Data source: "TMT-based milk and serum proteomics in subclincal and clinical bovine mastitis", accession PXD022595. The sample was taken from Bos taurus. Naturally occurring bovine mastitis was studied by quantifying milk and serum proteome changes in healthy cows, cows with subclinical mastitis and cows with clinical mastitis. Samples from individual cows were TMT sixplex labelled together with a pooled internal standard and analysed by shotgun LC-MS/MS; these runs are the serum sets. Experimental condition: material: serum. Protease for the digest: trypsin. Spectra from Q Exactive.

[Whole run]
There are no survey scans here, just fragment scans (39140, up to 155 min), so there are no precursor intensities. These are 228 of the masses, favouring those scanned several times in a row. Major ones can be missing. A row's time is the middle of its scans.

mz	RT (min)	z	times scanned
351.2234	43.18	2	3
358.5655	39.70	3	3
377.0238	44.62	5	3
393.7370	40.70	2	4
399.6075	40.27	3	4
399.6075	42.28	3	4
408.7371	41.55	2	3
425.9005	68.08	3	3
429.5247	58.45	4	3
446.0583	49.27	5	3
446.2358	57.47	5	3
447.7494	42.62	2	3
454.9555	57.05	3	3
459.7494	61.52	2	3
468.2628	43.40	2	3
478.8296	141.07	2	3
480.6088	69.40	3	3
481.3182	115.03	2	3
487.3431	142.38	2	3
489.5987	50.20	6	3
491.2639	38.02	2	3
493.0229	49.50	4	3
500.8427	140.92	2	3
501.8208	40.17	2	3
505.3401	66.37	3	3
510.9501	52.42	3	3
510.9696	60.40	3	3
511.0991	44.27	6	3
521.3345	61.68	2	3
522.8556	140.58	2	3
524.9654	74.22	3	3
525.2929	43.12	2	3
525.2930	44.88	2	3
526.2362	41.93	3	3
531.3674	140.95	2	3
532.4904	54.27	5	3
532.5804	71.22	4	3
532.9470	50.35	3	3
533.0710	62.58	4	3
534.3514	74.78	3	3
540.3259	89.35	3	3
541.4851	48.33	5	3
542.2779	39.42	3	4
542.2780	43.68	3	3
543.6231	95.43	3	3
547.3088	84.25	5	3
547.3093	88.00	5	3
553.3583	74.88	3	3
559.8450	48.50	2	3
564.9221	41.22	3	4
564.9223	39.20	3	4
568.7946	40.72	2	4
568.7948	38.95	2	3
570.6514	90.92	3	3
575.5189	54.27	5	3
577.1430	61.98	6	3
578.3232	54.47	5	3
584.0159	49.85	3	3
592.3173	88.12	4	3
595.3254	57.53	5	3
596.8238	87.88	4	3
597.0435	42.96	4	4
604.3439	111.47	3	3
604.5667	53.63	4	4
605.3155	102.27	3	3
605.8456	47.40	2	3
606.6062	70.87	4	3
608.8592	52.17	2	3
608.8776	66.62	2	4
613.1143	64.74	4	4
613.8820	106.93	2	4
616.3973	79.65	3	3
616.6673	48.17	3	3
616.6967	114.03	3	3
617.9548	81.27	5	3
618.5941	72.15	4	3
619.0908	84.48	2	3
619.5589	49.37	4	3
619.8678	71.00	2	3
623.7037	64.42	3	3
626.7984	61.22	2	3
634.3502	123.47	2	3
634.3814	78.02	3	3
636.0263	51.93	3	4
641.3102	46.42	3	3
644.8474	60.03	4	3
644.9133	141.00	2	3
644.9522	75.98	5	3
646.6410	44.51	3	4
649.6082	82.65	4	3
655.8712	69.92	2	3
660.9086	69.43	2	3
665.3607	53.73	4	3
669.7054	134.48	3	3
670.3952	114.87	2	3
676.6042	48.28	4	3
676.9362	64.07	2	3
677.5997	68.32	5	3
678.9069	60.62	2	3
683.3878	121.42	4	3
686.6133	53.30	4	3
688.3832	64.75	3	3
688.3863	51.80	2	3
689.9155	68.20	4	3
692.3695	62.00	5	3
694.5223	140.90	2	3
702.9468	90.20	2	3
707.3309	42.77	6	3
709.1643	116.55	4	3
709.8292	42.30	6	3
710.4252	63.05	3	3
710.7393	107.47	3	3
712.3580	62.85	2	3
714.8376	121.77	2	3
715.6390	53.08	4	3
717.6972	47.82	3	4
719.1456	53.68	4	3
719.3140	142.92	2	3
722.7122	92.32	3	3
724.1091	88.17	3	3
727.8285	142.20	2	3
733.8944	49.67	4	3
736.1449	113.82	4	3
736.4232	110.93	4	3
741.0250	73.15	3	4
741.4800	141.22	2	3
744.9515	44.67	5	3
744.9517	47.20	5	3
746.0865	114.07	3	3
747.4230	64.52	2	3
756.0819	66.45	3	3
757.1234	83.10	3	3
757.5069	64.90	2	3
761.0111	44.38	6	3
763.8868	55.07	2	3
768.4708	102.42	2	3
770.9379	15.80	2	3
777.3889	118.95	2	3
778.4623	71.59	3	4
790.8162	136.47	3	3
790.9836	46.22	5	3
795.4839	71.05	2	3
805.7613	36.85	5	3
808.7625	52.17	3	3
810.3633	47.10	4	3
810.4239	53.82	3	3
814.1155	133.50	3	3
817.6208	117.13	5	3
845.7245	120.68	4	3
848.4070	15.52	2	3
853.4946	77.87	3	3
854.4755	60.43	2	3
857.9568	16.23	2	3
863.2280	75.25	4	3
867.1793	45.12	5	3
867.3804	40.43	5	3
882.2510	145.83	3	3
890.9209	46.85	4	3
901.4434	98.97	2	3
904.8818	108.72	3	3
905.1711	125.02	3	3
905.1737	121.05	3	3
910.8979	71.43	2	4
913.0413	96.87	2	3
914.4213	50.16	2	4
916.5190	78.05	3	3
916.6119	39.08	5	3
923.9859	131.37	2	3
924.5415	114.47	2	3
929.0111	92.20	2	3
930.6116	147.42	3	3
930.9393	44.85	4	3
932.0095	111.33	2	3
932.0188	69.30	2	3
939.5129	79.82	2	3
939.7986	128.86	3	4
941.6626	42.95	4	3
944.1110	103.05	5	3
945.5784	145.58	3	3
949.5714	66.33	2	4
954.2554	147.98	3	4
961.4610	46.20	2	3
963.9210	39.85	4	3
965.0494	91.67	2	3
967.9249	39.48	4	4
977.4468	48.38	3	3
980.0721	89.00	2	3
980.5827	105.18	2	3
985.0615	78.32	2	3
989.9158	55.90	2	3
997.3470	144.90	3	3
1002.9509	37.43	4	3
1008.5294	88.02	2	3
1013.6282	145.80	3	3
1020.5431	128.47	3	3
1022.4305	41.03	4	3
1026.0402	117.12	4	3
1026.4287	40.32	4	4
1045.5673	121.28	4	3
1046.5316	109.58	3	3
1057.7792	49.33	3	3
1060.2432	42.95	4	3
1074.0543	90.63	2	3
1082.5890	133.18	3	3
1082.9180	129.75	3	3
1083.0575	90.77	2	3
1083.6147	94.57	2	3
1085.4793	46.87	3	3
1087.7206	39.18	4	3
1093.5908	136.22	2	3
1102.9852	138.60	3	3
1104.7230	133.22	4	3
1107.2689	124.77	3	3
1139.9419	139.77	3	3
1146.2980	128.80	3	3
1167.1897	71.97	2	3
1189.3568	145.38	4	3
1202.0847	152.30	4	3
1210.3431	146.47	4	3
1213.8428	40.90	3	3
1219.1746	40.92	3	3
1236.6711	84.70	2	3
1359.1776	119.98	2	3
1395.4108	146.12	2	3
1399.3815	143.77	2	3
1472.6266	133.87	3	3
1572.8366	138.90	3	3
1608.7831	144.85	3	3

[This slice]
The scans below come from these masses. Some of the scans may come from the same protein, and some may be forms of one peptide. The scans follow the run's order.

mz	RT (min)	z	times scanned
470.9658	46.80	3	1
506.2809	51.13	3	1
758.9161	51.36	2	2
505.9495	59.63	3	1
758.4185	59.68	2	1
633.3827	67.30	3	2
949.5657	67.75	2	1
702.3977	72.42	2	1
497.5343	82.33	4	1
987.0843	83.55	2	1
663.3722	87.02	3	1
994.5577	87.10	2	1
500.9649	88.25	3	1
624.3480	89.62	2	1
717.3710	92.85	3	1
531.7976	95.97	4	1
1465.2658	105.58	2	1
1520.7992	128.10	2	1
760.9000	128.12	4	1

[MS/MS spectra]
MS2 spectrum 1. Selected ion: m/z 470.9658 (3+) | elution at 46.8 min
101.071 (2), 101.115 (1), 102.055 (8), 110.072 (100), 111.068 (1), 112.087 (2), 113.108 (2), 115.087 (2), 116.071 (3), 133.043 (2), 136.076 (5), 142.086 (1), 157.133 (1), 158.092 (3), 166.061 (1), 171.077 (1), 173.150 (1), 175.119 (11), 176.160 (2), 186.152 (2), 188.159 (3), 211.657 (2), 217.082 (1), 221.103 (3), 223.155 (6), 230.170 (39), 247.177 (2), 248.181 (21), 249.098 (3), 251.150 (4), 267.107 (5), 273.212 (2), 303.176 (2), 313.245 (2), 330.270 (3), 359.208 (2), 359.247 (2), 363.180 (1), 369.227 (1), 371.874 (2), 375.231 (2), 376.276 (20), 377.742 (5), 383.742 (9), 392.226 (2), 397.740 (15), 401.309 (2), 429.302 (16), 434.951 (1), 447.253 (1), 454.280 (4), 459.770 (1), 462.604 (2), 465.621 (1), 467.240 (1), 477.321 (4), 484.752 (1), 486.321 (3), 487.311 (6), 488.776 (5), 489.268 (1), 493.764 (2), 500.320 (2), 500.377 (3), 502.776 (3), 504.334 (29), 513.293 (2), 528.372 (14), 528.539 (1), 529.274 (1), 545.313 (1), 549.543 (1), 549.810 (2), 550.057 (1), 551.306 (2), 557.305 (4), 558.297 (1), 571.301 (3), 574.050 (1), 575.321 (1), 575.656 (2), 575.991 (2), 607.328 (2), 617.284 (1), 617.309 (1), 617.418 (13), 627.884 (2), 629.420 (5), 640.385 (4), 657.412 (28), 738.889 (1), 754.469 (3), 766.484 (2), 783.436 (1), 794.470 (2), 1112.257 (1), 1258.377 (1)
Peak annotations: 376.276 -> y1 | 504.334 -> y2 | 617.418 -> y3 | 754.469 -> y4 | 377.742 -> y4(2+) | 429.302 -> b2 | 528.372 -> b3 | 657.412 -> b4 | 794.470 -> b5 | 397.740 -> b5(2+) | 454.280 -> b6(2+) | 359.247 -> y1-NH3 | 486.321 -> y2-H2O | 487.311 -> y2-NH3 | 369.227 -> y4-NH3(2+) | 640.385 -> b4-NH3 | 330.270 -> a1 | 401.309 -> a2 | 500.377 -> a3 | 629.420 -> a4 | 223.155 -> int(HI-CO) | 249.098 -> int(EH-H2O) | 251.150 -> int(HI) | 267.107 -> int(EH) | 101.071 -> imm Q | 102.055 -> imm E | 110.072 -> imm H | 230.170 -> whole tag
Putative peptide: K[TMT6plex]AVEHIQK[TMT6plex] (tentative, 60%); [TMT6plex]-KAVEHIQK[TMT6plex] (speculative, 25%)
The fragments leave the site open.
Source protein: Apolipoprotein A-IV (APOA4, Q32PJ2)

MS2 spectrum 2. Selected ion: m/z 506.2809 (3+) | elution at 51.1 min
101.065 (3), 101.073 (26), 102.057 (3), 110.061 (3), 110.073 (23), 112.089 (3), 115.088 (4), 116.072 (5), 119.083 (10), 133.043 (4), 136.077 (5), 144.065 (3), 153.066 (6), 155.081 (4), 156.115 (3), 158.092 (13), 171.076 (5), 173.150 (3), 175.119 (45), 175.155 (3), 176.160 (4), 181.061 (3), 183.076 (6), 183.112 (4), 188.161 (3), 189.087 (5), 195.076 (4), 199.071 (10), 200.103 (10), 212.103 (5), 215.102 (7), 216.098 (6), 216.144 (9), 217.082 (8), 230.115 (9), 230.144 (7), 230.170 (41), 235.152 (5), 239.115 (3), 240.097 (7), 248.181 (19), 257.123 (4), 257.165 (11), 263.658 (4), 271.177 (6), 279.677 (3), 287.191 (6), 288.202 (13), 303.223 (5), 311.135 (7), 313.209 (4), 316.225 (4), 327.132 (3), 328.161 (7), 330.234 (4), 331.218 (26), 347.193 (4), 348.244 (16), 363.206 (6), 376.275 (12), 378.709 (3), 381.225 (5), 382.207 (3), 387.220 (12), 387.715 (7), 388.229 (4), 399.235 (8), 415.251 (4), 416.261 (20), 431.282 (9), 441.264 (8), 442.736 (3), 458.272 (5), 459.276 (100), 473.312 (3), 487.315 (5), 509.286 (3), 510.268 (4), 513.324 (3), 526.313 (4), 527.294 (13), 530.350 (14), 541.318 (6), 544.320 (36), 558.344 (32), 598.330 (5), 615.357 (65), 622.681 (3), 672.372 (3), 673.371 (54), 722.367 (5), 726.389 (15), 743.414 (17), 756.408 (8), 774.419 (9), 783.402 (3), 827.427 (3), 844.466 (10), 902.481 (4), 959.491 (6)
Peak annotations: 175.119 -> y1 | 288.202 -> y2 | 416.261 -> y3 | 544.320 -> y4 | 615.357 -> y5 | 743.414 -> y6 | 844.466 -> y7 | 959.491 -> y8 | 331.218 -> b1 | 459.276 -> b2 | 558.344 -> b3 | 673.371 -> b4 | 774.419 -> b5 | 902.481 -> b6 | 158.092 -> y1-NH3 | 271.177 -> y2-NH3 | 399.235 -> y3-NH3 | 526.313 -> y4-H2O | 527.294 -> y4-NH3 | 598.330 -> y5-NH3 | 726.389 -> y6-NH3 | 441.264 -> b2-H2O | 541.318 -> b3-NH3 | 756.408 -> b5-H2O | 303.223 -> a1 | 431.282 -> a2 | 530.350 -> a3 | 189.087 -> int(DT-CO) | 199.071 -> int(DT-H2O) | 200.103 -> int(QA) | 212.103 -> int(TQ-H2O) | 215.102 -> int(VD) | 217.082 -> int(DT) | 230.115 -> int(TQ) | 257.123 -> int(QQ) | 328.161 -> int(QAQ) | 230.170 -> whole tag
Putative peptide: [TMT6plex]-TQVDTQAQQLR (firm, 99%)
Source protein: Apolipoprotein A-IV (APOA4, Q32PJ2)

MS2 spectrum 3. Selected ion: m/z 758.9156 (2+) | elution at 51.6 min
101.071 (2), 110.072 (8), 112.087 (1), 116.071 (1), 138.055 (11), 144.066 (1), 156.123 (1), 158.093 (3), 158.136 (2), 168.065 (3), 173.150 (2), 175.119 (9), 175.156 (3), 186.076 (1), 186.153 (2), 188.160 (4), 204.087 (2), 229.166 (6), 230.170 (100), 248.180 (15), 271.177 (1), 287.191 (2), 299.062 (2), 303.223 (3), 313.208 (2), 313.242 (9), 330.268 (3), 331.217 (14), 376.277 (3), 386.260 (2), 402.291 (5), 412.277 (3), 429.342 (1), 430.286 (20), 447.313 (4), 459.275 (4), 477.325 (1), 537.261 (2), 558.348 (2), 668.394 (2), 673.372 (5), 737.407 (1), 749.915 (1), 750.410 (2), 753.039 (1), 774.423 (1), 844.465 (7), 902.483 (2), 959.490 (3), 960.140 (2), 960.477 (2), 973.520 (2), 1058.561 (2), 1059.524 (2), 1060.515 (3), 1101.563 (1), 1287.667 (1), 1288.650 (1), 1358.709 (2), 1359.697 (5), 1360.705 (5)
Same neutral mass as scan 2, at another charge and at about the same time. Shared peaks include scan 2's b2, b3, b4, b5, b6, y1, y7 and y8.
Peak annotations: 175.119 -> y1 | 844.465 -> y7 | 959.490 -> y8 | 1058.561 -> y9 | 331.217 -> b1 | 459.275 -> b2 | 558.348 -> b3 | 673.372 -> b4 | 774.423 -> b5 | 902.483 -> b6 | 973.520 -> b7 | 1101.563 -> b8 | 158.093 -> y1-NH3 | 271.177 -> y2-NH3 | 303.223 -> a1 | 749.915 -> precursor-H2O(2+) | 750.410 -> precursor-NH3(2+) | 101.071 -> imm Q | 112.087 -> imm R-NH3 | 230.170 -> whole tag
Putative peptide: [TMT6plex]-TQVDTQAQQLR (firm, 99%)
Source protein: Apolipoprotein A-IV (APOA4, Q32PJ2)

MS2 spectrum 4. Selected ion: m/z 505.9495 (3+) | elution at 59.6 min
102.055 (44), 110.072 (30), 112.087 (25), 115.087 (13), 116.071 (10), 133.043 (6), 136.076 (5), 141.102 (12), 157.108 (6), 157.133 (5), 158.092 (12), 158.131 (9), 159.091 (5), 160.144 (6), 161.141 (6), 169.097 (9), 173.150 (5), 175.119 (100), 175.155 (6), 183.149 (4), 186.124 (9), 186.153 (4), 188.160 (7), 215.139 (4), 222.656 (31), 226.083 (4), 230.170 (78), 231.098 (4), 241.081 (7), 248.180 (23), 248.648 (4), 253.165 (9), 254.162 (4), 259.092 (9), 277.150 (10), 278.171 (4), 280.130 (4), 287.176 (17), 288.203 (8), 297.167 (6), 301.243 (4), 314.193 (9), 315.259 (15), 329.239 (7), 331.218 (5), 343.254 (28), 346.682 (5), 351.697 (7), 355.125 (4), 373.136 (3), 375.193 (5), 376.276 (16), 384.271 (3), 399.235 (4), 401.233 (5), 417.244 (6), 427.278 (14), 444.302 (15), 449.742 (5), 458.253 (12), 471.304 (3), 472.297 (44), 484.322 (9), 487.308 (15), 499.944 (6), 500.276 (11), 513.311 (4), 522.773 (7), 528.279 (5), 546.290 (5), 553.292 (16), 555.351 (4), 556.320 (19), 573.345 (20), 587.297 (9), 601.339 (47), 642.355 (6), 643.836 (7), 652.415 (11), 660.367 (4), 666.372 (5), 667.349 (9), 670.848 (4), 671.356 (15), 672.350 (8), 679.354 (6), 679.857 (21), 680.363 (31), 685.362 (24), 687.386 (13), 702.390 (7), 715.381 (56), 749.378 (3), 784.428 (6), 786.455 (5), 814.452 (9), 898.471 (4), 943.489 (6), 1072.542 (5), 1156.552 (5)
Peak annotations: 175.119 -> y1 | 331.218 -> y2 | 444.302 -> y3 | 222.656 -> y3(2+) | 573.345 -> y4 | 287.176 -> y4(2+) | 702.390 -> y5 | 351.697 -> y5(2+) | 401.233 -> y6(2+) | 458.253 -> y7(2+) | 522.773 -> y8(2+) | 587.297 -> y9(2+) | 343.254 -> b1 | 472.297 -> b2 | 601.339 -> b3 | 715.381 -> b4 | 814.452 -> b5 | 943.489 -> b6 | 1072.542 -> b7 | 671.356 -> b9(2+) | 157.108 -> y1-H2O | 158.092 -> y1-NH3 | 314.193 -> y2-NH3 | 427.278 -> y3-NH3 | 556.320 -> y4-NH3 | 278.171 -> y4-H2O(2+) | 685.362 -> y5-NH3 | 784.428 -> y6-NH3 | 898.471 -> y7-NH3 | 449.742 -> y7-NH3(2+) | 1156.552 -> y9-NH3 | 315.259 -> a1 | 687.386 -> a4 | 786.455 -> a5 | 499.944 -> precursor-H2O(3+) | 500.276 -> precursor-NH3(3+) | 231.098 -> int(EE-CO) | 241.081 -> int(EE-H2O) | 259.092 -> int(EE) | 355.125 -> int(EEN-H2O) | 373.136 -> int(EEN) | 399.235 -> int(ELR) | 528.279 -> int(EELR) | 102.055 -> imm E | 112.087 -> imm R-NH3 | 230.170 -> whole tag
Putative peptide: [TMT6plex]-IEENVEELRR (firm, 99%)
Source protein: Apolipoprotein A-IV (APOA4, Q32PJ2)

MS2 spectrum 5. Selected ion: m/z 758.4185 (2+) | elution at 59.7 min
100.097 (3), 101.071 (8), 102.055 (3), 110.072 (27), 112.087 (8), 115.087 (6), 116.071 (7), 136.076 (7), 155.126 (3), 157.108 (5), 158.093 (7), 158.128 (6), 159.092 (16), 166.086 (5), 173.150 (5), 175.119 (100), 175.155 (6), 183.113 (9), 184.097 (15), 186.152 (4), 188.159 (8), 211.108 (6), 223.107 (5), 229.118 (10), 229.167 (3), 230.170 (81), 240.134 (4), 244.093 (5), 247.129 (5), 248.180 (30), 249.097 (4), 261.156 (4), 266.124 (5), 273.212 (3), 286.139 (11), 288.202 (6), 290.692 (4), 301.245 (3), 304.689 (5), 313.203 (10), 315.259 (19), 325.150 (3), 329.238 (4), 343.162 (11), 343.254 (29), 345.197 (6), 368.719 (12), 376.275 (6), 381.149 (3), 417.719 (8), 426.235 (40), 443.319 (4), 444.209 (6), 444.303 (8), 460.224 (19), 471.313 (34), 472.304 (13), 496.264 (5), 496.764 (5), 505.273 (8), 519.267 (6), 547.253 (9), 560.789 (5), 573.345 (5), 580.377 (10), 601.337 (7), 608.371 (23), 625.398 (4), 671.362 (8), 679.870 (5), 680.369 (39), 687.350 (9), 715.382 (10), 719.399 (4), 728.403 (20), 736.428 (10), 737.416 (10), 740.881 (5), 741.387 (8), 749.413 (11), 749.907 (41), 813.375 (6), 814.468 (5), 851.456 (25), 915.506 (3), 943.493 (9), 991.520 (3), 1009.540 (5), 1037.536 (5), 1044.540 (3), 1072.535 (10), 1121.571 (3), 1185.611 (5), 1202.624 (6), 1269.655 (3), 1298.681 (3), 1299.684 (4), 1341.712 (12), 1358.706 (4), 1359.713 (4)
The same neutral mass as scan 4, at another charge and at about the same time. The peaks in common include that scan's b3, b4, b6, b7, b9(2+), y1, y3 and y4.
Peak annotations: 175.119 -> y1 | 444.303 -> y3 | 573.345 -> y4 | 915.506 -> y7 | 1044.540 -> y8 | 343.254 -> b1 | 601.337 -> b3 | 715.382 -> b4 | 943.493 -> b6 | 1072.535 -> b7 | 1185.611 -> b8 | 1341.712 -> b9 | 671.362 -> b9(2+) | 157.108 -> y1-H2O | 158.093 -> y1-NH3 | 315.259 -> a1 | 749.413 -> precursor-H2O(2+) | 749.907 -> precursor-NH3(2+) | 325.150 -> int(ENV-H2O) | 343.162 -> int(ENV) | 102.055 -> imm E | 112.087 -> imm R-NH3 | 230.170 -> whole tag
Putative peptide: [TMT6plex]-IEENVEELRR (firm, 99%)
Source protein: Apolipoprotein A-IV (APOA4, Q32PJ2)

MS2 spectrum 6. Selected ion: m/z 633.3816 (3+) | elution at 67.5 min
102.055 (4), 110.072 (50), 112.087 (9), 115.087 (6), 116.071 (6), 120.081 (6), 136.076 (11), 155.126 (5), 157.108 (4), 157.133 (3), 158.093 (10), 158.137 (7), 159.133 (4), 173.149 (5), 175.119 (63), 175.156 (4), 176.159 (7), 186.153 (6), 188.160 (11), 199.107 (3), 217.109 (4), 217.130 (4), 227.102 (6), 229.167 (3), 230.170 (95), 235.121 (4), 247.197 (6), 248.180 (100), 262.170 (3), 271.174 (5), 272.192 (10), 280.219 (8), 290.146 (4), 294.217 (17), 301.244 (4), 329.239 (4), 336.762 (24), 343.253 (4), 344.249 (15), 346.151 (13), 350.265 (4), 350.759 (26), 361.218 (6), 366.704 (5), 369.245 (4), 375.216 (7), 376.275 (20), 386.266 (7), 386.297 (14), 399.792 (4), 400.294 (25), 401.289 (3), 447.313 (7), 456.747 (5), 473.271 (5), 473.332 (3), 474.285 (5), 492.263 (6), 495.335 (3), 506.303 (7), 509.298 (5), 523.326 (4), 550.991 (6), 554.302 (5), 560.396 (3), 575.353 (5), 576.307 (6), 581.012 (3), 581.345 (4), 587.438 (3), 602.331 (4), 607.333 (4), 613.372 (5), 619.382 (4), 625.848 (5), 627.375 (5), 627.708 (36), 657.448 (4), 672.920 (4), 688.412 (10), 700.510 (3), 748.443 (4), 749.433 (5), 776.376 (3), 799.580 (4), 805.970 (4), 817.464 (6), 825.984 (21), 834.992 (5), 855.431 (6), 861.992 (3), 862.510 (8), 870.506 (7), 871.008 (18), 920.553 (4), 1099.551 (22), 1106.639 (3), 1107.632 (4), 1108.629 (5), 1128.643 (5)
Peak annotations: 175.119 -> y1 | 554.302 -> y4 | 855.431 -> y7 | 1099.551 -> y9 | 294.217 -> b1(2+) | 700.510 -> b2 | 350.759 -> b2(2+) | 799.580 -> b3 | 400.294 -> b3(2+) | 672.920 -> b8(2+) | 862.510 -> b11(2+) | 157.108 -> y1-H2O | 158.093 -> y1-NH3 | 627.375 -> precursor-H2O(3+) | 627.708 -> precursor-NH3(3+) | 102.055 -> imm E | 110.072 -> imm H | 112.087 -> imm R-NH3 | 120.081 -> imm F | 230.170 -> whole tag
Putative peptide: [TMT6plex]-K[TMT6plex]LVPFATELHER (good, 95%)
Source protein: Apolipoprotein A-IV (APOA4, Q32PJ2)

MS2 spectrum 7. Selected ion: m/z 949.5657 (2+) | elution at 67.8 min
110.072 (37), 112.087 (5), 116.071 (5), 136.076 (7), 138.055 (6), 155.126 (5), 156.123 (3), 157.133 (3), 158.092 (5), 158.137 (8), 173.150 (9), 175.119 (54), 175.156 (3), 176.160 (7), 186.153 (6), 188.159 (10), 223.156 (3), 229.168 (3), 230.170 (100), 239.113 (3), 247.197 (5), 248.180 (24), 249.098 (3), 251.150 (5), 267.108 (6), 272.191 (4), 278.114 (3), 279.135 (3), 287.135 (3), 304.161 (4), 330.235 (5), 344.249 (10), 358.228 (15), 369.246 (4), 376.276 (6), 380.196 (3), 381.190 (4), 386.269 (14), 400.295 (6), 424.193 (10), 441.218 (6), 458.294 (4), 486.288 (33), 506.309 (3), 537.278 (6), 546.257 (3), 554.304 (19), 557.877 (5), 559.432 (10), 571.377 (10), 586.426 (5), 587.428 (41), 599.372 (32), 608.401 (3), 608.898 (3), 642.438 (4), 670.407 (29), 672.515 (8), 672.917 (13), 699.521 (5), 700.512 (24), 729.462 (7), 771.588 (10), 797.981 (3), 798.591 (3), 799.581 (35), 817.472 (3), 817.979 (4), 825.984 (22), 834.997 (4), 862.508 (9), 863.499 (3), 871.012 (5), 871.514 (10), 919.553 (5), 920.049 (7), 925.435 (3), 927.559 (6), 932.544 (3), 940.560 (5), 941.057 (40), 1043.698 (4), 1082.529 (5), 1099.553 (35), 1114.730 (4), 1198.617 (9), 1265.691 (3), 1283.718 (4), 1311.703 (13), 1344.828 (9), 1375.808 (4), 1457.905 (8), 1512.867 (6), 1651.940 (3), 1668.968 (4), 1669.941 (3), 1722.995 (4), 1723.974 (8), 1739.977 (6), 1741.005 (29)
Same neutral mass as scan 6, in a different charge state and at about the same time. Shared peaks include scan 6's b2, b3, b8(2+), b11(2+), y1, y4 and y9.
Peak annotations: 175.119 -> y1 | 304.161 -> y2 | 441.218 -> y3 | 554.304 -> y4 | 1099.553 -> y9 | 1198.617 -> y10 | 1311.703 -> y11 | 587.428 -> b1 | 700.512 -> b2 | 799.581 -> b3 | 1043.698 -> b5 | 1114.730 -> b6 | 557.877 -> b6(2+) | 608.401 -> b7(2+) | 1344.828 -> b8 | 672.917 -> b8(2+) | 1457.905 -> b9 | 729.462 -> b9(2+) | 797.981 -> b10(2+) | 862.508 -> b11(2+) | 158.092 -> y1-NH3 | 287.135 -> y2-NH3 | 424.193 -> y3-NH3 | 537.278 -> y4-NH3 | 1082.529 -> y9-NH3 | 559.432 -> a1 | 672.515 -> a2 | 771.588 -> a3 | 940.560 -> precursor-H2O(2+) | 941.057 -> precursor-NH3(2+) | 223.156 -> int(LH-CO) | 239.113 -> int(HE-CO) | 249.098 -> int(HE-H2O) | 251.150 -> int(LH) | 267.108 -> int(HE) | 546.257 -> int(PFATE) | 110.072 -> imm H | 112.087 -> imm R-NH3 | 230.170 -> whole tag | 608.898 -> b7(2+) isotope
Putative peptide: [TMT6plex]-K[TMT6plex]LVPFATELHER (firm, 99%)
Source protein: Apolipoprotein A-IV (APOA4, Q32PJ2)

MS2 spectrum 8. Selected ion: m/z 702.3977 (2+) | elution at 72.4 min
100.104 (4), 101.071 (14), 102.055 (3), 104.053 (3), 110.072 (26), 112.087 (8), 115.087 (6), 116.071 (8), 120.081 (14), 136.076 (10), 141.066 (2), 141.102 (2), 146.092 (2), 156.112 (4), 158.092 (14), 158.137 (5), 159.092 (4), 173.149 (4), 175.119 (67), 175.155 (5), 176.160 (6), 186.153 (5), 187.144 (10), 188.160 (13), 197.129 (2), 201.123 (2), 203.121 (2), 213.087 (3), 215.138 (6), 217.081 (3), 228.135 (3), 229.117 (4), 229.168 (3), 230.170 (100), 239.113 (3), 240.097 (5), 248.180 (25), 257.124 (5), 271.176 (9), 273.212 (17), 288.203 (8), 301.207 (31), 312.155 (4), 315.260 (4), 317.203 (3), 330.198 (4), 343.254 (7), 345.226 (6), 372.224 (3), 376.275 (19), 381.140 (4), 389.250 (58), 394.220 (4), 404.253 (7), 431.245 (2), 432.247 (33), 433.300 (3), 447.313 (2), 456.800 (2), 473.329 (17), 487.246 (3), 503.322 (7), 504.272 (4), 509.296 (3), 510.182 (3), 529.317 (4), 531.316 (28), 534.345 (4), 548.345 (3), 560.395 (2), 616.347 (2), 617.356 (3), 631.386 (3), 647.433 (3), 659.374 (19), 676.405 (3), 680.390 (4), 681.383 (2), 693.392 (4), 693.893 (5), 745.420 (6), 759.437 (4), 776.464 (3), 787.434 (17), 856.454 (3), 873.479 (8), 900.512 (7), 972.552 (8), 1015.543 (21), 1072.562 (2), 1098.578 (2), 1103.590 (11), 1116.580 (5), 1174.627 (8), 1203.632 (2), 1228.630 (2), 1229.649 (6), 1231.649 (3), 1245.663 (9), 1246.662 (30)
Peak annotations: 175.119 -> y1 | 288.203 -> y2 | 389.250 -> y3 | 504.272 -> y4 | 617.356 -> y5 | 745.420 -> y6 | 873.479 -> y7 | 972.552 -> y8 | 1103.590 -> y9 | 301.207 -> b1 | 432.247 -> b2 | 531.316 -> b3 | 659.374 -> b4 | 787.434 -> b5 | 900.512 -> b6 | 1015.543 -> b7 | 158.092 -> y1-NH3 | 271.176 -> y2-NH3 | 372.224 -> y3-NH3 | 487.246 -> y4-NH3 | 856.454 -> y7-NH3 | 1098.578 -> b8-H2O | 273.212 -> a1 | 404.253 -> a2 | 503.322 -> a3 | 759.437 -> a5 | 693.392 -> precursor-H2O(2+) | 187.144 -> int(TL-CO) | 197.129 -> int(TL-H2O) | 201.123 -> int(LD-CO) | 215.138 -> int(TL) | 217.081 -> int(DT) | 228.135 -> int(VQ) | 229.117 -> int(LD) | 257.124 -> int(QQ) | 101.071 -> imm Q | 104.053 -> imm M | 112.087 -> imm R-NH3 | 230.170 -> whole tag | 693.893 -> precursor-H2O(2+) isotope
Putative peptide: [TMT6plex]-AMVQQLDTLR (firm, 99%)
Source protein: Apolipoprotein A-IV (APOA4, Q32PJ2)

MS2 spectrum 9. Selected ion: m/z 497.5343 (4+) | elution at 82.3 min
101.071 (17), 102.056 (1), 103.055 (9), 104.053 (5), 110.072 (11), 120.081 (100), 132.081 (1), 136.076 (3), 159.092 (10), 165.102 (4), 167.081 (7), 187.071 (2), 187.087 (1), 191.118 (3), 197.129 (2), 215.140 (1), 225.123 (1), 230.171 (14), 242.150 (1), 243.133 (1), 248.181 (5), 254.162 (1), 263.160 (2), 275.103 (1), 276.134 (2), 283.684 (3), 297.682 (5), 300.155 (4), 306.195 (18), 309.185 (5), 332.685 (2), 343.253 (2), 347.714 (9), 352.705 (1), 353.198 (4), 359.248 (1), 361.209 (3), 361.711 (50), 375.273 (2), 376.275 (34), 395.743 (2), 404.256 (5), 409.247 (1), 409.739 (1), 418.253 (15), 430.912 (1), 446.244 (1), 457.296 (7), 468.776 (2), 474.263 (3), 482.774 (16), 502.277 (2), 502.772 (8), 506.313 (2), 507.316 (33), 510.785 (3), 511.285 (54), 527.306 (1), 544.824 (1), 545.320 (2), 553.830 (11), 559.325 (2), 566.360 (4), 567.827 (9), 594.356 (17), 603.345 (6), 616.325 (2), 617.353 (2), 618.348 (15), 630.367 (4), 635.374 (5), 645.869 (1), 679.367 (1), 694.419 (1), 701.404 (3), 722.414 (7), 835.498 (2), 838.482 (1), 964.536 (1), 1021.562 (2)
Peak annotations: 376.275 -> y1 | 507.316 -> y2 | 254.162 -> y2(2+) | 635.374 -> y3 | 343.253 -> b1 | 457.296 -> b2 | 594.356 -> b3 | 297.682 -> b3(2+) | 722.414 -> b4 | 361.711 -> b4(2+) | 835.498 -> b5 | 418.253 -> b5(2+) | 964.536 -> b6 | 482.774 -> b6(2+) | 1021.562 -> b7 | 511.285 -> b7(2+) | 567.827 -> b8(2+) | 603.345 -> b9(2+) | 359.248 -> y1-NH3 | 618.348 -> y3-NH3 | 352.705 -> b4-H2O(2+) | 353.198 -> b4-NH3(2+) | 409.247 -> b5-H2O(2+) | 409.739 -> b5-NH3(2+) | 474.263 -> b6-NH3(2+) | 502.277 -> b7-H2O(2+) | 502.772 -> b7-NH3(2+) | 566.360 -> a3 | 694.419 -> a4 | 187.071 -> int(EG) | 215.140 -> int(LE-CO) | 225.123 -> int(LE-H2O) | 242.150 -> int(QL) | 243.133 -> int(LE) | 276.134 -> int(FQ) | 300.155 -> int(LEG) | 101.071 -> imm Q | 102.056 -> imm E | 104.053 -> imm M | 110.072 -> imm H | 120.081 -> imm F | 230.171 -> whole tag
Putative peptide: [TMT6plex]-LNHQLEGLAFQMK[TMT6plex] (firm, 99%)
Source protein: Apolipoprotein A-IV (APOA4, Q32PJ2)

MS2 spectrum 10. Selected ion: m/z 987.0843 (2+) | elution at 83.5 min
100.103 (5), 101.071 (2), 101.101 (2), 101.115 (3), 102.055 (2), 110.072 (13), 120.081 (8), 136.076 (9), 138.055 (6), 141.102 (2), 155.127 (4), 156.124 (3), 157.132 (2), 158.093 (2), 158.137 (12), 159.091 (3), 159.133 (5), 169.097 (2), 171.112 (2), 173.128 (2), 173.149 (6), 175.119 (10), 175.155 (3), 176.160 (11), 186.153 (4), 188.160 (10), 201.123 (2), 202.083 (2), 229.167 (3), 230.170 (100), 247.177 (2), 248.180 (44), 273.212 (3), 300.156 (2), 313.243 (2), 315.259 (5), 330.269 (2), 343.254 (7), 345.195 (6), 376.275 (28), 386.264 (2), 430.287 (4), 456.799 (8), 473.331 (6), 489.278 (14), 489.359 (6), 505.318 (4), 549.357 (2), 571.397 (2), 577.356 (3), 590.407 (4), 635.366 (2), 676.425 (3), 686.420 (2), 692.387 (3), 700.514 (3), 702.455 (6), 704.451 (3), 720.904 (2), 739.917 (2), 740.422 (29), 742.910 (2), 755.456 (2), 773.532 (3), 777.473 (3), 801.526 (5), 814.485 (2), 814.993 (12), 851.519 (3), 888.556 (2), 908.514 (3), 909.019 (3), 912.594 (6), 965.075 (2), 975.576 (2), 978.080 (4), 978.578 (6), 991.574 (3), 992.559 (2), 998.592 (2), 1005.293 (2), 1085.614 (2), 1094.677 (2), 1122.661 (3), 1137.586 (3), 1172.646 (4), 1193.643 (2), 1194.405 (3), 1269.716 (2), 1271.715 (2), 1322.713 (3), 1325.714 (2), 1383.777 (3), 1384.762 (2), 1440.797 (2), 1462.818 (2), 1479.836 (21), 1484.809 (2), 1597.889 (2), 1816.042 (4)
Peak annotations: 376.275 -> y1 | 489.359 -> y2 | 590.407 -> y3 | 704.451 -> y4 | 851.519 -> y5 | 998.592 -> y6 | 1085.614 -> y7 | 1172.646 -> y8 | 1271.715 -> y9 | 814.993 -> y10(2+) | 345.195 -> b1 | 702.455 -> b2 | 801.526 -> b3 | 888.556 -> b4 | 975.576 -> b5 | 1122.661 -> b6 | 1269.716 -> b7 | 635.366 -> b7(2+) | 1383.777 -> b8 | 692.387 -> b8(2+) | 1484.809 -> b9 | 742.910 -> b9(2+) | 1597.889 -> b10 | 773.532 -> a3 | 978.080 -> precursor-H2O(2+) | 978.578 -> precursor-NH3(2+) | 120.081 -> imm F | 230.170 -> whole tag
Putative peptide: [TMT6plex]-DK[TMT6plex]VSSFFNTLK[TMT6plex] (firm, 99%)
Source protein: Apolipoprotein A-IV (APOA4, Q32PJ2)

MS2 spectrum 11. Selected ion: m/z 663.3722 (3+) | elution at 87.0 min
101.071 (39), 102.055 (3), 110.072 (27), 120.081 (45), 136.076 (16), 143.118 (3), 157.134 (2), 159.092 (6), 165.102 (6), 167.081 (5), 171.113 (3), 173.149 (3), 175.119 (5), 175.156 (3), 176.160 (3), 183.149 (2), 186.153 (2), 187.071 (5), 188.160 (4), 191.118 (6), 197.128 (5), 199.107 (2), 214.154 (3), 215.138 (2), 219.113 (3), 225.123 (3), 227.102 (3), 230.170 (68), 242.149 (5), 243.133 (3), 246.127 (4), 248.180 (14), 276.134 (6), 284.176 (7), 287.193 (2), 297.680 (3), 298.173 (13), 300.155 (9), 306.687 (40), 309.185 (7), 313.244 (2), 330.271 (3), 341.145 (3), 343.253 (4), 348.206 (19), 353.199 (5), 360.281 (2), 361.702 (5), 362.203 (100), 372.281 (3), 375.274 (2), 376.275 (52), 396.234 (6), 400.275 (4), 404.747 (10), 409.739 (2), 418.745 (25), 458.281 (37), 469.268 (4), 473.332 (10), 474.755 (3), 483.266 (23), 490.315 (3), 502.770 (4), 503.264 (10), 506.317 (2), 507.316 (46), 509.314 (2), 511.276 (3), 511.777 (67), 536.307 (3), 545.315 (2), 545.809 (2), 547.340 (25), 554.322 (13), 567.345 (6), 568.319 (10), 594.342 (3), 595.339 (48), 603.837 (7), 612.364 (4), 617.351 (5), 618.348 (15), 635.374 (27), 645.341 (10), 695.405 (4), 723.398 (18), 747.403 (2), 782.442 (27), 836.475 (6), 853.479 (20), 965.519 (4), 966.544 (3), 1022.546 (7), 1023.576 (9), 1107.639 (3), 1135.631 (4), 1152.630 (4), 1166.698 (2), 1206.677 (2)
Compared with scan 9, the neutral mass is about 0.99 Da heavier. Recurring here: scan 9's b1, y1, y2 and y3. Shifted by that mass, divided by the ion's charge: that scan's b2 to 458.281, b3 to 595.339, b3(2+) to 298.173, b4 to 723.398, b4(2+) to 362.203.
Peak annotations: 376.275 -> y1 | 507.316 -> y2 | 635.374 -> y3 | 782.442 -> y4 | 853.479 -> y5 | 1023.576 -> y7 | 1152.630 -> y8 | 343.253 -> b1 | 458.281 -> b2 | 595.339 -> b3 | 298.173 -> b3(2+) | 723.398 -> b4 | 362.203 -> b4(2+) | 836.475 -> b5 | 418.745 -> b5(2+) | 965.519 -> b6 | 483.266 -> b6(2+) | 1022.546 -> b7 | 511.777 -> b7(2+) | 1135.631 -> b8 | 568.319 -> b8(2+) | 1206.677 -> b9 | 603.837 -> b9(2+) | 618.348 -> y3-NH3 | 353.199 -> b4-H2O(2+) | 409.739 -> b5-H2O(2+) | 474.755 -> b6-NH3(2+) | 502.770 -> b7-H2O(2+) | 503.264 -> b7-NH3(2+) | 567.345 -> a3 | 695.405 -> a4 | 1107.639 -> a8 | 143.118 -> int(GL-CO) | 171.113 -> int(GL) | 187.071 -> int(EG) | 191.118 -> int(AF-CO) | 214.154 -> int(QL-CO) | 215.138 -> int(LE-CO) | 219.113 -> int(AF) | 225.123 -> int(LE-H2O) | 242.149 -> int(QL) | 243.133 -> int(LE) | 276.134 -> int(FQ) | 300.155 -> int(LEG) | 101.071 -> imm Q | 102.055 -> imm E | 110.072 -> imm H | 120.081 -> imm F | 230.170 -> whole tag
Putative peptide: [TMT6plex]-LN[Deamidated]HQLEGLAFQMK[TMT6plex] (firm, 99%)
Source protein: Apolipoprotein A-IV (APOA4, Q32PJ2)

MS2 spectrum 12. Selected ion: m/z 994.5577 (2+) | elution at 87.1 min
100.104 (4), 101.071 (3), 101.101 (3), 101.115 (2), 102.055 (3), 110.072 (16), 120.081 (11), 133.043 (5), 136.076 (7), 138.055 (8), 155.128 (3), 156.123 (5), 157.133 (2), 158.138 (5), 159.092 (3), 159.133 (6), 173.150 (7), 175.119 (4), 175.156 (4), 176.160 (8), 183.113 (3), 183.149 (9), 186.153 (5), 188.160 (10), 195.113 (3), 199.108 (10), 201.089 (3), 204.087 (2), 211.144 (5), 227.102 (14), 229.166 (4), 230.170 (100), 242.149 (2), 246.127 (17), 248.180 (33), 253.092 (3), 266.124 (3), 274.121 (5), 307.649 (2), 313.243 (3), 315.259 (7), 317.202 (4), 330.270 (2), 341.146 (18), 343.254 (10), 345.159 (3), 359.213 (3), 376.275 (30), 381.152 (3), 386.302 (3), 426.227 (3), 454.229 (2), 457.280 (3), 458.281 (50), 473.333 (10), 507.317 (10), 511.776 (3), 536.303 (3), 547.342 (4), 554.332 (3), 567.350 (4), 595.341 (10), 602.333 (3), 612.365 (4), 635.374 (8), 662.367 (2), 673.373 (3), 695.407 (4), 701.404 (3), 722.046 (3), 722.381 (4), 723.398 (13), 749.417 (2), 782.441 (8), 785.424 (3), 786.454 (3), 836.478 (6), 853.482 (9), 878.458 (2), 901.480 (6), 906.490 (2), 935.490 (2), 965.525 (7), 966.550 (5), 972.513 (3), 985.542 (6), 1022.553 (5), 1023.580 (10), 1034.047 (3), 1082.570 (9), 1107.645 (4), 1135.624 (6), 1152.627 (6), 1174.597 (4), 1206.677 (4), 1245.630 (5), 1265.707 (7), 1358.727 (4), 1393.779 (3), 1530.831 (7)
The same neutral mass as scan 11, at another charge and at about the same time. The peaks in common include scan 11's b9, y1, y2, y3, y4, y5, y7 and y8.
Peak annotations: 376.275 -> y1 | 507.317 -> y2 | 635.374 -> y3 | 782.441 -> y4 | 853.482 -> y5 | 966.550 -> y6 | 1023.580 -> y7 | 1152.627 -> y8 | 1265.707 -> y9 | 1393.779 -> y10 | 1530.831 -> y11 | 343.254 -> b1 | 458.281 -> b2 | 595.341 -> b3 | 723.398 -> b4 | 836.478 -> b5 | 965.525 -> b6 | 1022.553 -> b7 | 511.776 -> b7(2+) | 1135.624 -> b8 | 1206.677 -> b9 | 315.259 -> a1 | 567.350 -> a3 | 695.407 -> a4 | 985.542 -> precursor-H2O(2+) | 242.149 -> int(GLA) | 381.152 -> int(N[Deamidated]HQ) | 101.071 -> imm Q | 102.055 -> imm E | 110.072 -> imm H | 120.081 -> imm F | 230.170 -> whole tag
Putative peptide: [TMT6plex]-LN[Deamidated]HQLEGLAFQMK[TMT6plex] (firm, 99%)
Source protein: Apolipoprotein A-IV (APOA4, Q32PJ2)

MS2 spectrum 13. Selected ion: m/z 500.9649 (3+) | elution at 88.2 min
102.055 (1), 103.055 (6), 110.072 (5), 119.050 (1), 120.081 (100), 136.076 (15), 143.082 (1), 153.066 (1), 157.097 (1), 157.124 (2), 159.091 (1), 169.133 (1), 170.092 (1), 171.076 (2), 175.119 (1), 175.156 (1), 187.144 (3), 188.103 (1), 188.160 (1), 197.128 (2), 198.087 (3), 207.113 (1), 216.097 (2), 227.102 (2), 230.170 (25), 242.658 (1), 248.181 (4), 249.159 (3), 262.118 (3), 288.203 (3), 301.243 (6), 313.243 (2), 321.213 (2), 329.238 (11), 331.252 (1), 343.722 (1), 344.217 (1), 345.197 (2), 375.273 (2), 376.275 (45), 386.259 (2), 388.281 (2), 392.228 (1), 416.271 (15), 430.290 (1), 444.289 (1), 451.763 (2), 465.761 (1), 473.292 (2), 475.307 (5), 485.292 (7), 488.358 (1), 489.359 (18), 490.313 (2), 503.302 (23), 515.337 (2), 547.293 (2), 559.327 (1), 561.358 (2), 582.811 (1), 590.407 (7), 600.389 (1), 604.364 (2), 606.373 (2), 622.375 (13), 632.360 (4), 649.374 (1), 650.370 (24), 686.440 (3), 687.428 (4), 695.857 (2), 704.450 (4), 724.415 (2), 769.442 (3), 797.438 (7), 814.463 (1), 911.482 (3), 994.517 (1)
Compared with scan 10, this peptide measures about 472.28 Da lighter. Recurring here: that scan's y1, y2, y3 and y4. Shifted by that mass: scan 10's b3 to 329.238 (b1 here), b4 to 416.271 (b2 here), b5 to 503.302 (b3 here), b6 to 650.370 (b4 here), b7 to 797.438 (b5 here).
Peak annotations: 376.275 -> y1 | 489.359 -> y2 | 590.407 -> y3 | 704.450 -> y4 | 329.238 -> b1 | 416.271 -> b2 | 503.302 -> b3 | 650.370 -> b4 | 797.438 -> b5 | 911.482 -> b6 | 686.440 -> y4-H2O | 687.428 -> y4-NH3 | 343.722 -> y4-H2O(2+) | 344.217 -> y4-NH3(2+) | 485.292 -> b3-H2O | 632.360 -> b4-H2O | 994.517 -> b7-H2O | 301.243 -> a1 | 475.307 -> a3 | 622.375 -> a4 | 769.442 -> a5 | 188.103 -> int(NT-CO) | 198.087 -> int(NT-H2O) | 216.097 -> int(NT) | 262.118 -> int(FN) | 120.081 -> imm F | 230.170 -> whole tag
Putative peptide: [TMT6plex]-VSSFFNTLK[TMT6plex] (firm, 99%)
Source protein: Apolipoprotein A-IV (APOA4, Q32PJ2)

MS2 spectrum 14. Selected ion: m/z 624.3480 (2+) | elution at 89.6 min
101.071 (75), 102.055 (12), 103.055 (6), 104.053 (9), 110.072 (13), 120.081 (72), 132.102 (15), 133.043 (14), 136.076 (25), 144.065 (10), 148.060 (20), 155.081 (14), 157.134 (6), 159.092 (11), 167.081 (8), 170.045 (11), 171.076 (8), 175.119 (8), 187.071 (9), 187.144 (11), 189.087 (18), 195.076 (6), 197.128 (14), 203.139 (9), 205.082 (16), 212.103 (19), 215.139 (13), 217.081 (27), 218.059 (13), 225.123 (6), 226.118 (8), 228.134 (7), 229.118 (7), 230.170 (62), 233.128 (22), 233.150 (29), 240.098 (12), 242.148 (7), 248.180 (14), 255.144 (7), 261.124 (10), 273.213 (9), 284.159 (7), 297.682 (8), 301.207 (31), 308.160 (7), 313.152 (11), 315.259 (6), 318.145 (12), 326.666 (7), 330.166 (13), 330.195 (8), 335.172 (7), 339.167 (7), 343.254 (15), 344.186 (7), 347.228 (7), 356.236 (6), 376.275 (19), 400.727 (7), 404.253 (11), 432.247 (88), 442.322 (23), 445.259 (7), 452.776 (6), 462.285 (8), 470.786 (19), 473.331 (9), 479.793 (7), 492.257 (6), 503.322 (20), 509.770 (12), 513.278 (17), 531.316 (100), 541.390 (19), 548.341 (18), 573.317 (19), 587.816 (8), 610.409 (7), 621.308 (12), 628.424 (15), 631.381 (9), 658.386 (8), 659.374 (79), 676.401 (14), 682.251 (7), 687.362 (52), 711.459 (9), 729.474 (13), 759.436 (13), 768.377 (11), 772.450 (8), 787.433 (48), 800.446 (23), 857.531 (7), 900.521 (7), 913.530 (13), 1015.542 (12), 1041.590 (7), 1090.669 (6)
Against scan 8, this peptide measures about 156.10 Da lighter. Recurring here: scan 8's b1, b2, b3, b4, b5, b6 and b7. Moved by the same mass: that scan's y2 to 132.102 (y1 here), y3 to 233.150 (y2 here).
Peak annotations: 132.102 -> y1 | 233.150 -> y2 | 301.207 -> b1 | 432.247 -> b2 | 531.316 -> b3 | 659.374 -> b4 | 787.433 -> b5 | 900.521 -> b6 | 1015.542 -> b7 | 215.139 -> y2-H2O | 330.166 -> y3-H2O | 273.213 -> a1 | 404.253 -> a2 | 503.322 -> a3 | 631.381 -> a4 | 759.436 -> a5 | 101.071 -> imm Q | 104.053 -> imm M | 230.170 -> whole tag
Putative peptide: [TMT6plex]-AMVQQLDTL (firm, 99%)
Source protein: Apolipoprotein A-IV (APOA4, Q32PJ2)

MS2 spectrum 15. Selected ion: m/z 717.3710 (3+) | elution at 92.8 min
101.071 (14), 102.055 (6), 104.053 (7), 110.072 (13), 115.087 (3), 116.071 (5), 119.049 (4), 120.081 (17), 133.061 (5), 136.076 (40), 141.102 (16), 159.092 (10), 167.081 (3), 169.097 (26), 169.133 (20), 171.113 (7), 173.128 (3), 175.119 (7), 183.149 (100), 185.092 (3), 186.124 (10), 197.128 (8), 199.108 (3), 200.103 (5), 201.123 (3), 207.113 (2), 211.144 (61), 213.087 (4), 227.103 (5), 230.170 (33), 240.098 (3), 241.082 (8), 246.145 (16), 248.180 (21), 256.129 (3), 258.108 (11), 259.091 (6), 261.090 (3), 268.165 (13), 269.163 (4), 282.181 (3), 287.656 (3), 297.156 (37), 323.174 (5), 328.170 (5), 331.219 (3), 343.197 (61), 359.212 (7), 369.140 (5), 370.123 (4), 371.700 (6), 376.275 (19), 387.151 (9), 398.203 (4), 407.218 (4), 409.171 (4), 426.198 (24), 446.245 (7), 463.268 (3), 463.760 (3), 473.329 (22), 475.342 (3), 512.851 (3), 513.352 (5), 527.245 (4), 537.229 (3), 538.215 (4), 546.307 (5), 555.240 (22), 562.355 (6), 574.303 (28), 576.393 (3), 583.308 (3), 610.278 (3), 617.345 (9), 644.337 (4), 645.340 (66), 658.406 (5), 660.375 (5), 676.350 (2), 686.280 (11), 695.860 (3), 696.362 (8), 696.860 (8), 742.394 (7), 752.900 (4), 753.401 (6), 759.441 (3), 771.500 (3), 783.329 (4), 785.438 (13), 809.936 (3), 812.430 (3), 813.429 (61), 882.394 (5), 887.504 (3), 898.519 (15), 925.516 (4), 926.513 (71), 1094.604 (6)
Peak annotations: 133.061 -> y2 | 246.145 -> y3 | 343.197 -> y4 | 359.212 -> b1 | 446.245 -> b2 | 574.303 -> b3 | 645.340 -> b4 | 742.394 -> b5 | 813.429 -> b6 | 926.513 -> b7 | 1094.604 -> b9 | 331.219 -> a1 | 546.307 -> a3 | 617.345 -> a4 | 785.438 -> a6 | 898.519 -> a7 | 268.165 -> int(PLG) | 282.181 -> int(PAL) | 297.156 -> int(QAP) | 328.170 -> int(MPV) | 369.140 -> int(QEE-H2O) | 387.151 -> int(QEE) | 426.198 -> int(PAQE) | 555.240 -> int(PAQEE) | 686.280 -> int(PAQEEM) | 101.071 -> imm Q | 102.055 -> imm E | 104.053 -> imm M | 230.170 -> whole tag
Putative peptide: [TMT6plex]-ESQAPALPAQEEMPVPLGG (firm, 99%)
Source protein: Apolipoprotein A-IV (APOA4, Q32PJ2)

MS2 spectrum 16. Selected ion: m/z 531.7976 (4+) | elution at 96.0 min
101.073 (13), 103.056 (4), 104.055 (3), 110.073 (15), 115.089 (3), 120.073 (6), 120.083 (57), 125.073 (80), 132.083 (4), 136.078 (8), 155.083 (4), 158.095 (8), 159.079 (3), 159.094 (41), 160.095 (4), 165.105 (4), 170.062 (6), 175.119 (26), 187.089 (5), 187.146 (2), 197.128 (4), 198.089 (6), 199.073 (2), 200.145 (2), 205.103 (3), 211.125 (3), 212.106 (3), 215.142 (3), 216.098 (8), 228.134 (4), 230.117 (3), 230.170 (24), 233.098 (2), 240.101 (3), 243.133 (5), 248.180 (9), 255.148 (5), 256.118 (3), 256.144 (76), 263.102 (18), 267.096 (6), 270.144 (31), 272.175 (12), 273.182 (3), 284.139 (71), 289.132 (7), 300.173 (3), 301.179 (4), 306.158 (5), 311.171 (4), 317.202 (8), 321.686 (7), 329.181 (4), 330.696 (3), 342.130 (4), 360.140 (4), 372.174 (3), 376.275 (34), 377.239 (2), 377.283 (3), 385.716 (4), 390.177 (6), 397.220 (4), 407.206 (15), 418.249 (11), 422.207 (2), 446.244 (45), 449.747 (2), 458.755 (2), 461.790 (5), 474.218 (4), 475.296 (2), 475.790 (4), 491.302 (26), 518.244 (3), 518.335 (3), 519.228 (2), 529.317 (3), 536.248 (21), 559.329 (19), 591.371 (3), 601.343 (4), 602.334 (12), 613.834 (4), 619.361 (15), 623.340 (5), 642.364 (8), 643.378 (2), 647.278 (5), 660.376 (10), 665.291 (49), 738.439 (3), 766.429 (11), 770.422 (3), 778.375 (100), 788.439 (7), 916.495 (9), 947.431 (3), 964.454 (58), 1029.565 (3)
Peak annotations: 376.275 -> y1 | 491.302 -> y2 | 619.361 -> y3 | 766.429 -> y4 | 317.202 -> b1 | 446.244 -> b2 | 559.329 -> b3 | 660.376 -> b4 | 788.439 -> b5 | 916.495 -> b6 | 602.334 -> y3-NH3 | 301.179 -> y3-H2O(2+) | 642.364 -> b4-H2O | 770.422 -> b5-H2O | 418.249 -> a2 | 311.171 -> int(LNT-H2O) | 329.181 -> int(LNT) | 120.083 -> imm F | 230.170 -> whole tag
Putative peptide: [TMT6plex]-SELTQQLNTLFQDK[TMT6plex] isolated at M+1 (tentative, 60%); [TMT6plex]-SELTQQLN[Deamidated]TLFQDK[TMT6plex] (speculative, 35%)
The 1 Da shift has two readings: isotope or deamidation.
Source protein: Apolipoprotein A-IV (APOA4, Q32PJ2)

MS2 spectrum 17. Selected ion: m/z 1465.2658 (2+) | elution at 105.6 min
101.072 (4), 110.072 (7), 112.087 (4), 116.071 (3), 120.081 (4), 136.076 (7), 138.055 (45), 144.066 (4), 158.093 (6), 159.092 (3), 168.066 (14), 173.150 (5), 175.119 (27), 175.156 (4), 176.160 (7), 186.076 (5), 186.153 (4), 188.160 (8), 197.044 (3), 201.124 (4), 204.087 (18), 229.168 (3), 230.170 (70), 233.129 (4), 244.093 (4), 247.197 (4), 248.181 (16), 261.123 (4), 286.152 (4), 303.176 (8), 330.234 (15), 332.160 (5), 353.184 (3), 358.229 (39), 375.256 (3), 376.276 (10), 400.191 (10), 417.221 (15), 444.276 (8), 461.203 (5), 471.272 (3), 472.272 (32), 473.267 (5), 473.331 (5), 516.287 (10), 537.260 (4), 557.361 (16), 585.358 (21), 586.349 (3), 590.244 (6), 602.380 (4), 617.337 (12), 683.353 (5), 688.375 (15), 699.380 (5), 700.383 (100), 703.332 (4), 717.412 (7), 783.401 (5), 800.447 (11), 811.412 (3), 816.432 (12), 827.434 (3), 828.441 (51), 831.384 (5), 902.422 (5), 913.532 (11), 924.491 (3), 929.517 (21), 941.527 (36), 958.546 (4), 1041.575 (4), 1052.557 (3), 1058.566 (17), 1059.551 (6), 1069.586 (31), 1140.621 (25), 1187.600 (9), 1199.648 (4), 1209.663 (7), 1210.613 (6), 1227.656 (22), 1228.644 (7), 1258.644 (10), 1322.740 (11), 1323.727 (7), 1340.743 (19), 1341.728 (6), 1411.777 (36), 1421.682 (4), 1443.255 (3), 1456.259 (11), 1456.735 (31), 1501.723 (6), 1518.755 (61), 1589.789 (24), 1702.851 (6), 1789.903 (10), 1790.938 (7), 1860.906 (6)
Peak annotations: 175.119 -> y1 | 303.176 -> y2 | 417.221 -> y3 | 516.287 -> y4 | 617.337 -> y5 | 688.375 -> y6 | 816.432 -> y7 | 929.517 -> y8 | 1058.566 -> y9 | 1187.600 -> y10 | 1258.644 -> y11 | 1518.755 -> y13 | 1589.789 -> y14 | 1789.903 -> y16 | 358.229 -> b1 | 472.272 -> b2 | 585.358 -> b3 | 700.383 -> b4 | 828.441 -> b5 | 941.527 -> b6 | 1069.586 -> b7 | 1140.621 -> b8 | 1227.656 -> b9 | 1340.743 -> b10 | 1411.777 -> b11 | 158.093 -> y1-NH3 | 286.152 -> y2-NH3 | 400.191 -> y3-NH3 | 1501.723 -> y13-NH3 | 683.353 -> b4-NH3 | 811.412 -> b5-NH3 | 924.491 -> b6-NH3 | 1052.557 -> b7-NH3 | 1210.613 -> b9-NH3 | 1322.740 -> b10-H2O | 330.234 -> a1 | 444.276 -> a2 | 557.361 -> a3 | 800.447 -> a5 | 913.532 -> a6 | 1456.259 -> precursor-H2O(2+) | 1456.735 -> precursor-NH3(2+) | 201.124 -> int(SL) | 233.129 -> int(PY-CO) | 244.093 -> int(DQ) | 261.123 -> int(PY) | 332.160 -> int(APY) | 461.203 -> int(PYAE) | 590.244 -> int(PYAEE) | 703.332 -> int(PYAEEL) | 101.072 -> imm Q | 112.087 -> imm R-NH3 | 136.076 -> imm Y | 230.170 -> whole tag
Putative peptide: [TMT6plex]-QNLDQLQASLAPYAEELQATVNQR (firm, 99%)
Source protein: Apolipoprotein A-IV (APOA4, Q32PJ2)

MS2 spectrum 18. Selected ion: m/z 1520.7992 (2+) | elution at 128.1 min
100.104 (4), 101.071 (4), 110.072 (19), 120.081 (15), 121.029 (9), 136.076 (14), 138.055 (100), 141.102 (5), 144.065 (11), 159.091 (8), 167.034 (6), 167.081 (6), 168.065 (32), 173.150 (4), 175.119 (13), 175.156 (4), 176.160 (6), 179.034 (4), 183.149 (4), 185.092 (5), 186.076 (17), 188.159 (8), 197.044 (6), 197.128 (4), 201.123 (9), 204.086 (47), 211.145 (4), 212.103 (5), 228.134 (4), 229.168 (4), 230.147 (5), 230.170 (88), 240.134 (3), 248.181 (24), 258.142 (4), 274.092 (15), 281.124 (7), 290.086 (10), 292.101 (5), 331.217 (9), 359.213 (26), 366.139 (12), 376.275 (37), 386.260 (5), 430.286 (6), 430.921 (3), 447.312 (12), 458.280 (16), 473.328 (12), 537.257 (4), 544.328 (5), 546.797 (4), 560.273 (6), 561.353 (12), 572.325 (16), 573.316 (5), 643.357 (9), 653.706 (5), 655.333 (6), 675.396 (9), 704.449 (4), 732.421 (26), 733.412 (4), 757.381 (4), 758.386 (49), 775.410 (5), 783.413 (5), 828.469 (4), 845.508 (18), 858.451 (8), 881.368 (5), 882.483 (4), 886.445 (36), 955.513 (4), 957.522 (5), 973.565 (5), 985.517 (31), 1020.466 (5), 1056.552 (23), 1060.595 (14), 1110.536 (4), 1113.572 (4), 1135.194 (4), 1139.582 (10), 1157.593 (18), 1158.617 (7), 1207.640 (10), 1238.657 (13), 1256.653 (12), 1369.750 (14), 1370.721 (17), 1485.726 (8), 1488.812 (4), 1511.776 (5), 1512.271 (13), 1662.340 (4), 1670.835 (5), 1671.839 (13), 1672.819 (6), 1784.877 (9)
Peak annotations: 376.275 -> y1 | 447.312 -> y2 | 561.353 -> y3 | 675.396 -> y4 | 732.421 -> y5 | 845.508 -> y6 | 973.565 -> y7 | 1060.595 -> y8 | 1207.640 -> y9 | 1370.721 -> y10 | 1485.726 -> y11 | 1671.839 -> y12 | 359.213 -> b1 | 458.280 -> b2 | 572.325 -> b3 | 643.357 -> b4 | 758.386 -> b5 | 886.445 -> b6 | 985.517 -> b7 | 1056.552 -> b8 | 1157.593 -> b9 | 1256.653 -> b10 | 1369.750 -> b11 | 1670.835 -> b13 | 828.469 -> y6-NH3 | 1139.582 -> b9-H2O | 1238.657 -> b10-H2O | 331.217 -> a1 | 430.286 -> a2 | 544.328 -> a3 | 858.451 -> a6 | 957.522 -> a7 | 1511.776 -> precursor-H2O(2+) | 1512.271 -> precursor-NH3(2+) | 201.123 -> int(TV) | 228.134 -> int(QV) | 101.071 -> imm Q | 120.081 -> imm F | 136.076 -> imm Y | 159.091 -> imm W | 230.170 -> whole tag
Putative peptide: [TMT6plex]-EVNADQVATVIWDYFSQLGNNAK[TMT6plex] (firm, 99%)
Source protein: Apolipoprotein A-IV (APOA4, Q32PJ2)

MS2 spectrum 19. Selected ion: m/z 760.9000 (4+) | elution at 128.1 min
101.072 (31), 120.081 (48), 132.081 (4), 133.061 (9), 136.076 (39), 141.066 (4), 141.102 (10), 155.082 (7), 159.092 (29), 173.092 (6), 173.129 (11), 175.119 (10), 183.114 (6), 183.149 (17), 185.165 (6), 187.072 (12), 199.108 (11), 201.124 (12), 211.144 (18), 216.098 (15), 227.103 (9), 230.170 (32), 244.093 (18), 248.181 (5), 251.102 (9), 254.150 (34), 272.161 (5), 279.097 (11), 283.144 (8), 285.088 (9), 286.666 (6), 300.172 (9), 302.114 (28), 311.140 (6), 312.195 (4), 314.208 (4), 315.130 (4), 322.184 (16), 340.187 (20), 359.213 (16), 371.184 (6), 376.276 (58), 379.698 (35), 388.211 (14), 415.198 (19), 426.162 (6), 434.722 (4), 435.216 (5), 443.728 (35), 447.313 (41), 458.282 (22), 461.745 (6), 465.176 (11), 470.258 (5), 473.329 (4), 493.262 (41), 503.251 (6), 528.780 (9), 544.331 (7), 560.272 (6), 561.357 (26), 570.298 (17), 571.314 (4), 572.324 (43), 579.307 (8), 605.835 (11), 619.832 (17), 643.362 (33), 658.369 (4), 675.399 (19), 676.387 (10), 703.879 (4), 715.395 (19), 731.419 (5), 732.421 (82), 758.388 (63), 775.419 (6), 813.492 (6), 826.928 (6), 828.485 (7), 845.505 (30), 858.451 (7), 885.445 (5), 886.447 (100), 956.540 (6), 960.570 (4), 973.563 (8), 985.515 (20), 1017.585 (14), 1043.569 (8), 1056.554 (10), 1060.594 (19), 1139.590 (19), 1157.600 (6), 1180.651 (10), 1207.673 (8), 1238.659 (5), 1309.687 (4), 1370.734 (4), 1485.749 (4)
The same neutral mass as scan 18, at another charge and at about the same time. The peaks in common include that scan's y3, y4, y5, y6, y7, y8, y10 and y11.
Peak annotations: 376.276 -> y1 | 447.313 -> y2 | 561.357 -> y3 | 675.399 -> y4 | 732.421 -> y5 | 845.505 -> y6 | 973.563 -> y7 | 1060.594 -> y8 | 1207.673 -> y9 | 1370.734 -> y10 | 1485.749 -> y11 | 359.213 -> b1 | 458.282 -> b2 | 572.324 -> b3 | 643.362 -> b4 | 758.388 -> b5 | 886.447 -> b6 | 985.515 -> b7 | 1056.554 -> b8 | 1157.600 -> b9 | 658.369 -> y4-NH3 | 715.395 -> y5-NH3 | 828.485 -> y6-NH3 | 956.540 -> y7-NH3 | 1043.569 -> y8-NH3 | 1139.590 -> b9-H2O | 1238.659 -> b10-H2O | 544.331 -> a3 | 858.451 -> a6 | 155.082 -> int(AT-H2O) | 173.092 -> int(AT) | 173.129 -> int(TV-CO) | 183.114 -> int(TV-H2O) | 187.072 -> int(AD) | 201.124 -> int(TV) | 216.098 -> int(SQ) | 244.093 -> int(DQ) | 251.102 -> int(DY-CO) | 254.150 -> int(VAT-H2O) | 272.161 -> int(VAT) | 279.097 -> int(DY) | 283.144 -> int(YF-CO) | 300.172 -> int(IW) | 302.114 -> int(WD) | 311.140 -> int(YF) | 314.208 -> int(TVI) | 315.130 -> int(ADQ) | 415.198 -> int(IWD) | 465.176 -> int(WDY) | 101.072 -> imm Q | 120.081 -> imm F | 136.076 -> imm Y | 159.092 -> imm W | 230.170 -> whole tag
Putative peptide: [TMT6plex]-EVNADQVATVIWDYFSQLGNNAK[TMT6plex] (firm, 99%)
Source protein: Apolipoprotein A-IV (APOA4, Q32PJ2)

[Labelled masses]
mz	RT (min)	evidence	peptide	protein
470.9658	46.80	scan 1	K[TMT6plex]AVEHIQK[TMT6plex] (site uncertain)	APOA4
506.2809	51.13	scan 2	[TMT6plex]-TQVDTQAQQLR	APOA4
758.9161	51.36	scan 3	[TMT6plex]-TQVDTQAQQLR	APOA4
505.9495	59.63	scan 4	[TMT6plex]-IEENVEELRR	APOA4
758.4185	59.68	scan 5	[TMT6plex]-IEENVEELRR	APOA4
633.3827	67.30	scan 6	[TMT6plex]-K[TMT6plex]LVPFATELHER	APOA4
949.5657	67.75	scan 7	[TMT6plex]-K[TMT6plex]LVPFATELHER	APOA4
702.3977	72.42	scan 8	[TMT6plex]-AMVQQLDTLR	APOA4
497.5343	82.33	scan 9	[TMT6plex]-LNHQLEGLAFQMK[TMT6plex]	APOA4
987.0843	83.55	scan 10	[TMT6plex]-DK[TMT6plex]VSSFFNTLK[TMT6plex]	APOA4
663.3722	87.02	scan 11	[TMT6plex]-LN[Deamidated]HQLEGLAFQMK[TMT6plex]	APOA4
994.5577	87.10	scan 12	[TMT6plex]-LN[Deamidated]HQLEGLAFQMK[TMT6plex]	APOA4
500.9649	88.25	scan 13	[TMT6plex]-VSSFFNTLK[TMT6plex]	APOA4
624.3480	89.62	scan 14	[TMT6plex]-AMVQQLDTL	APOA4
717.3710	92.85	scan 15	[TMT6plex]-ESQAPALPAQEEMPVPLGG	APOA4
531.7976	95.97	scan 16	[TMT6plex]-SELTQQLNTLFQDK[TMT6plex] isolated at M+1 (uncertain)	APOA4
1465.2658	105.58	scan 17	[TMT6plex]-QNLDQLQASLAPYAEELQATVNQR	APOA4
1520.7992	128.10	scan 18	[TMT6plex]-EVNADQVATVIWDYFSQLGNNAK[TMT6plex]	APOA4
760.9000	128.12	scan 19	[TMT6plex]-EVNADQVATVIWDYFSQLGNNAK[TMT6plex]	APOA4

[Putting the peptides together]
- Scans 1, 2, 3, 4, 5, 6, 7, 8, 9, 10, 11, 12, 13, 14, 15, 16, 17, 18 and 19: 13 peptides of Apolipoprotein A-IV (APOA4, Q32PJ2). These scans cover residues 21-65, 79-90, 144-154, 170-193, 212-221, 234-246, 317-326, 349-359 and 362-380 of its 380 residues.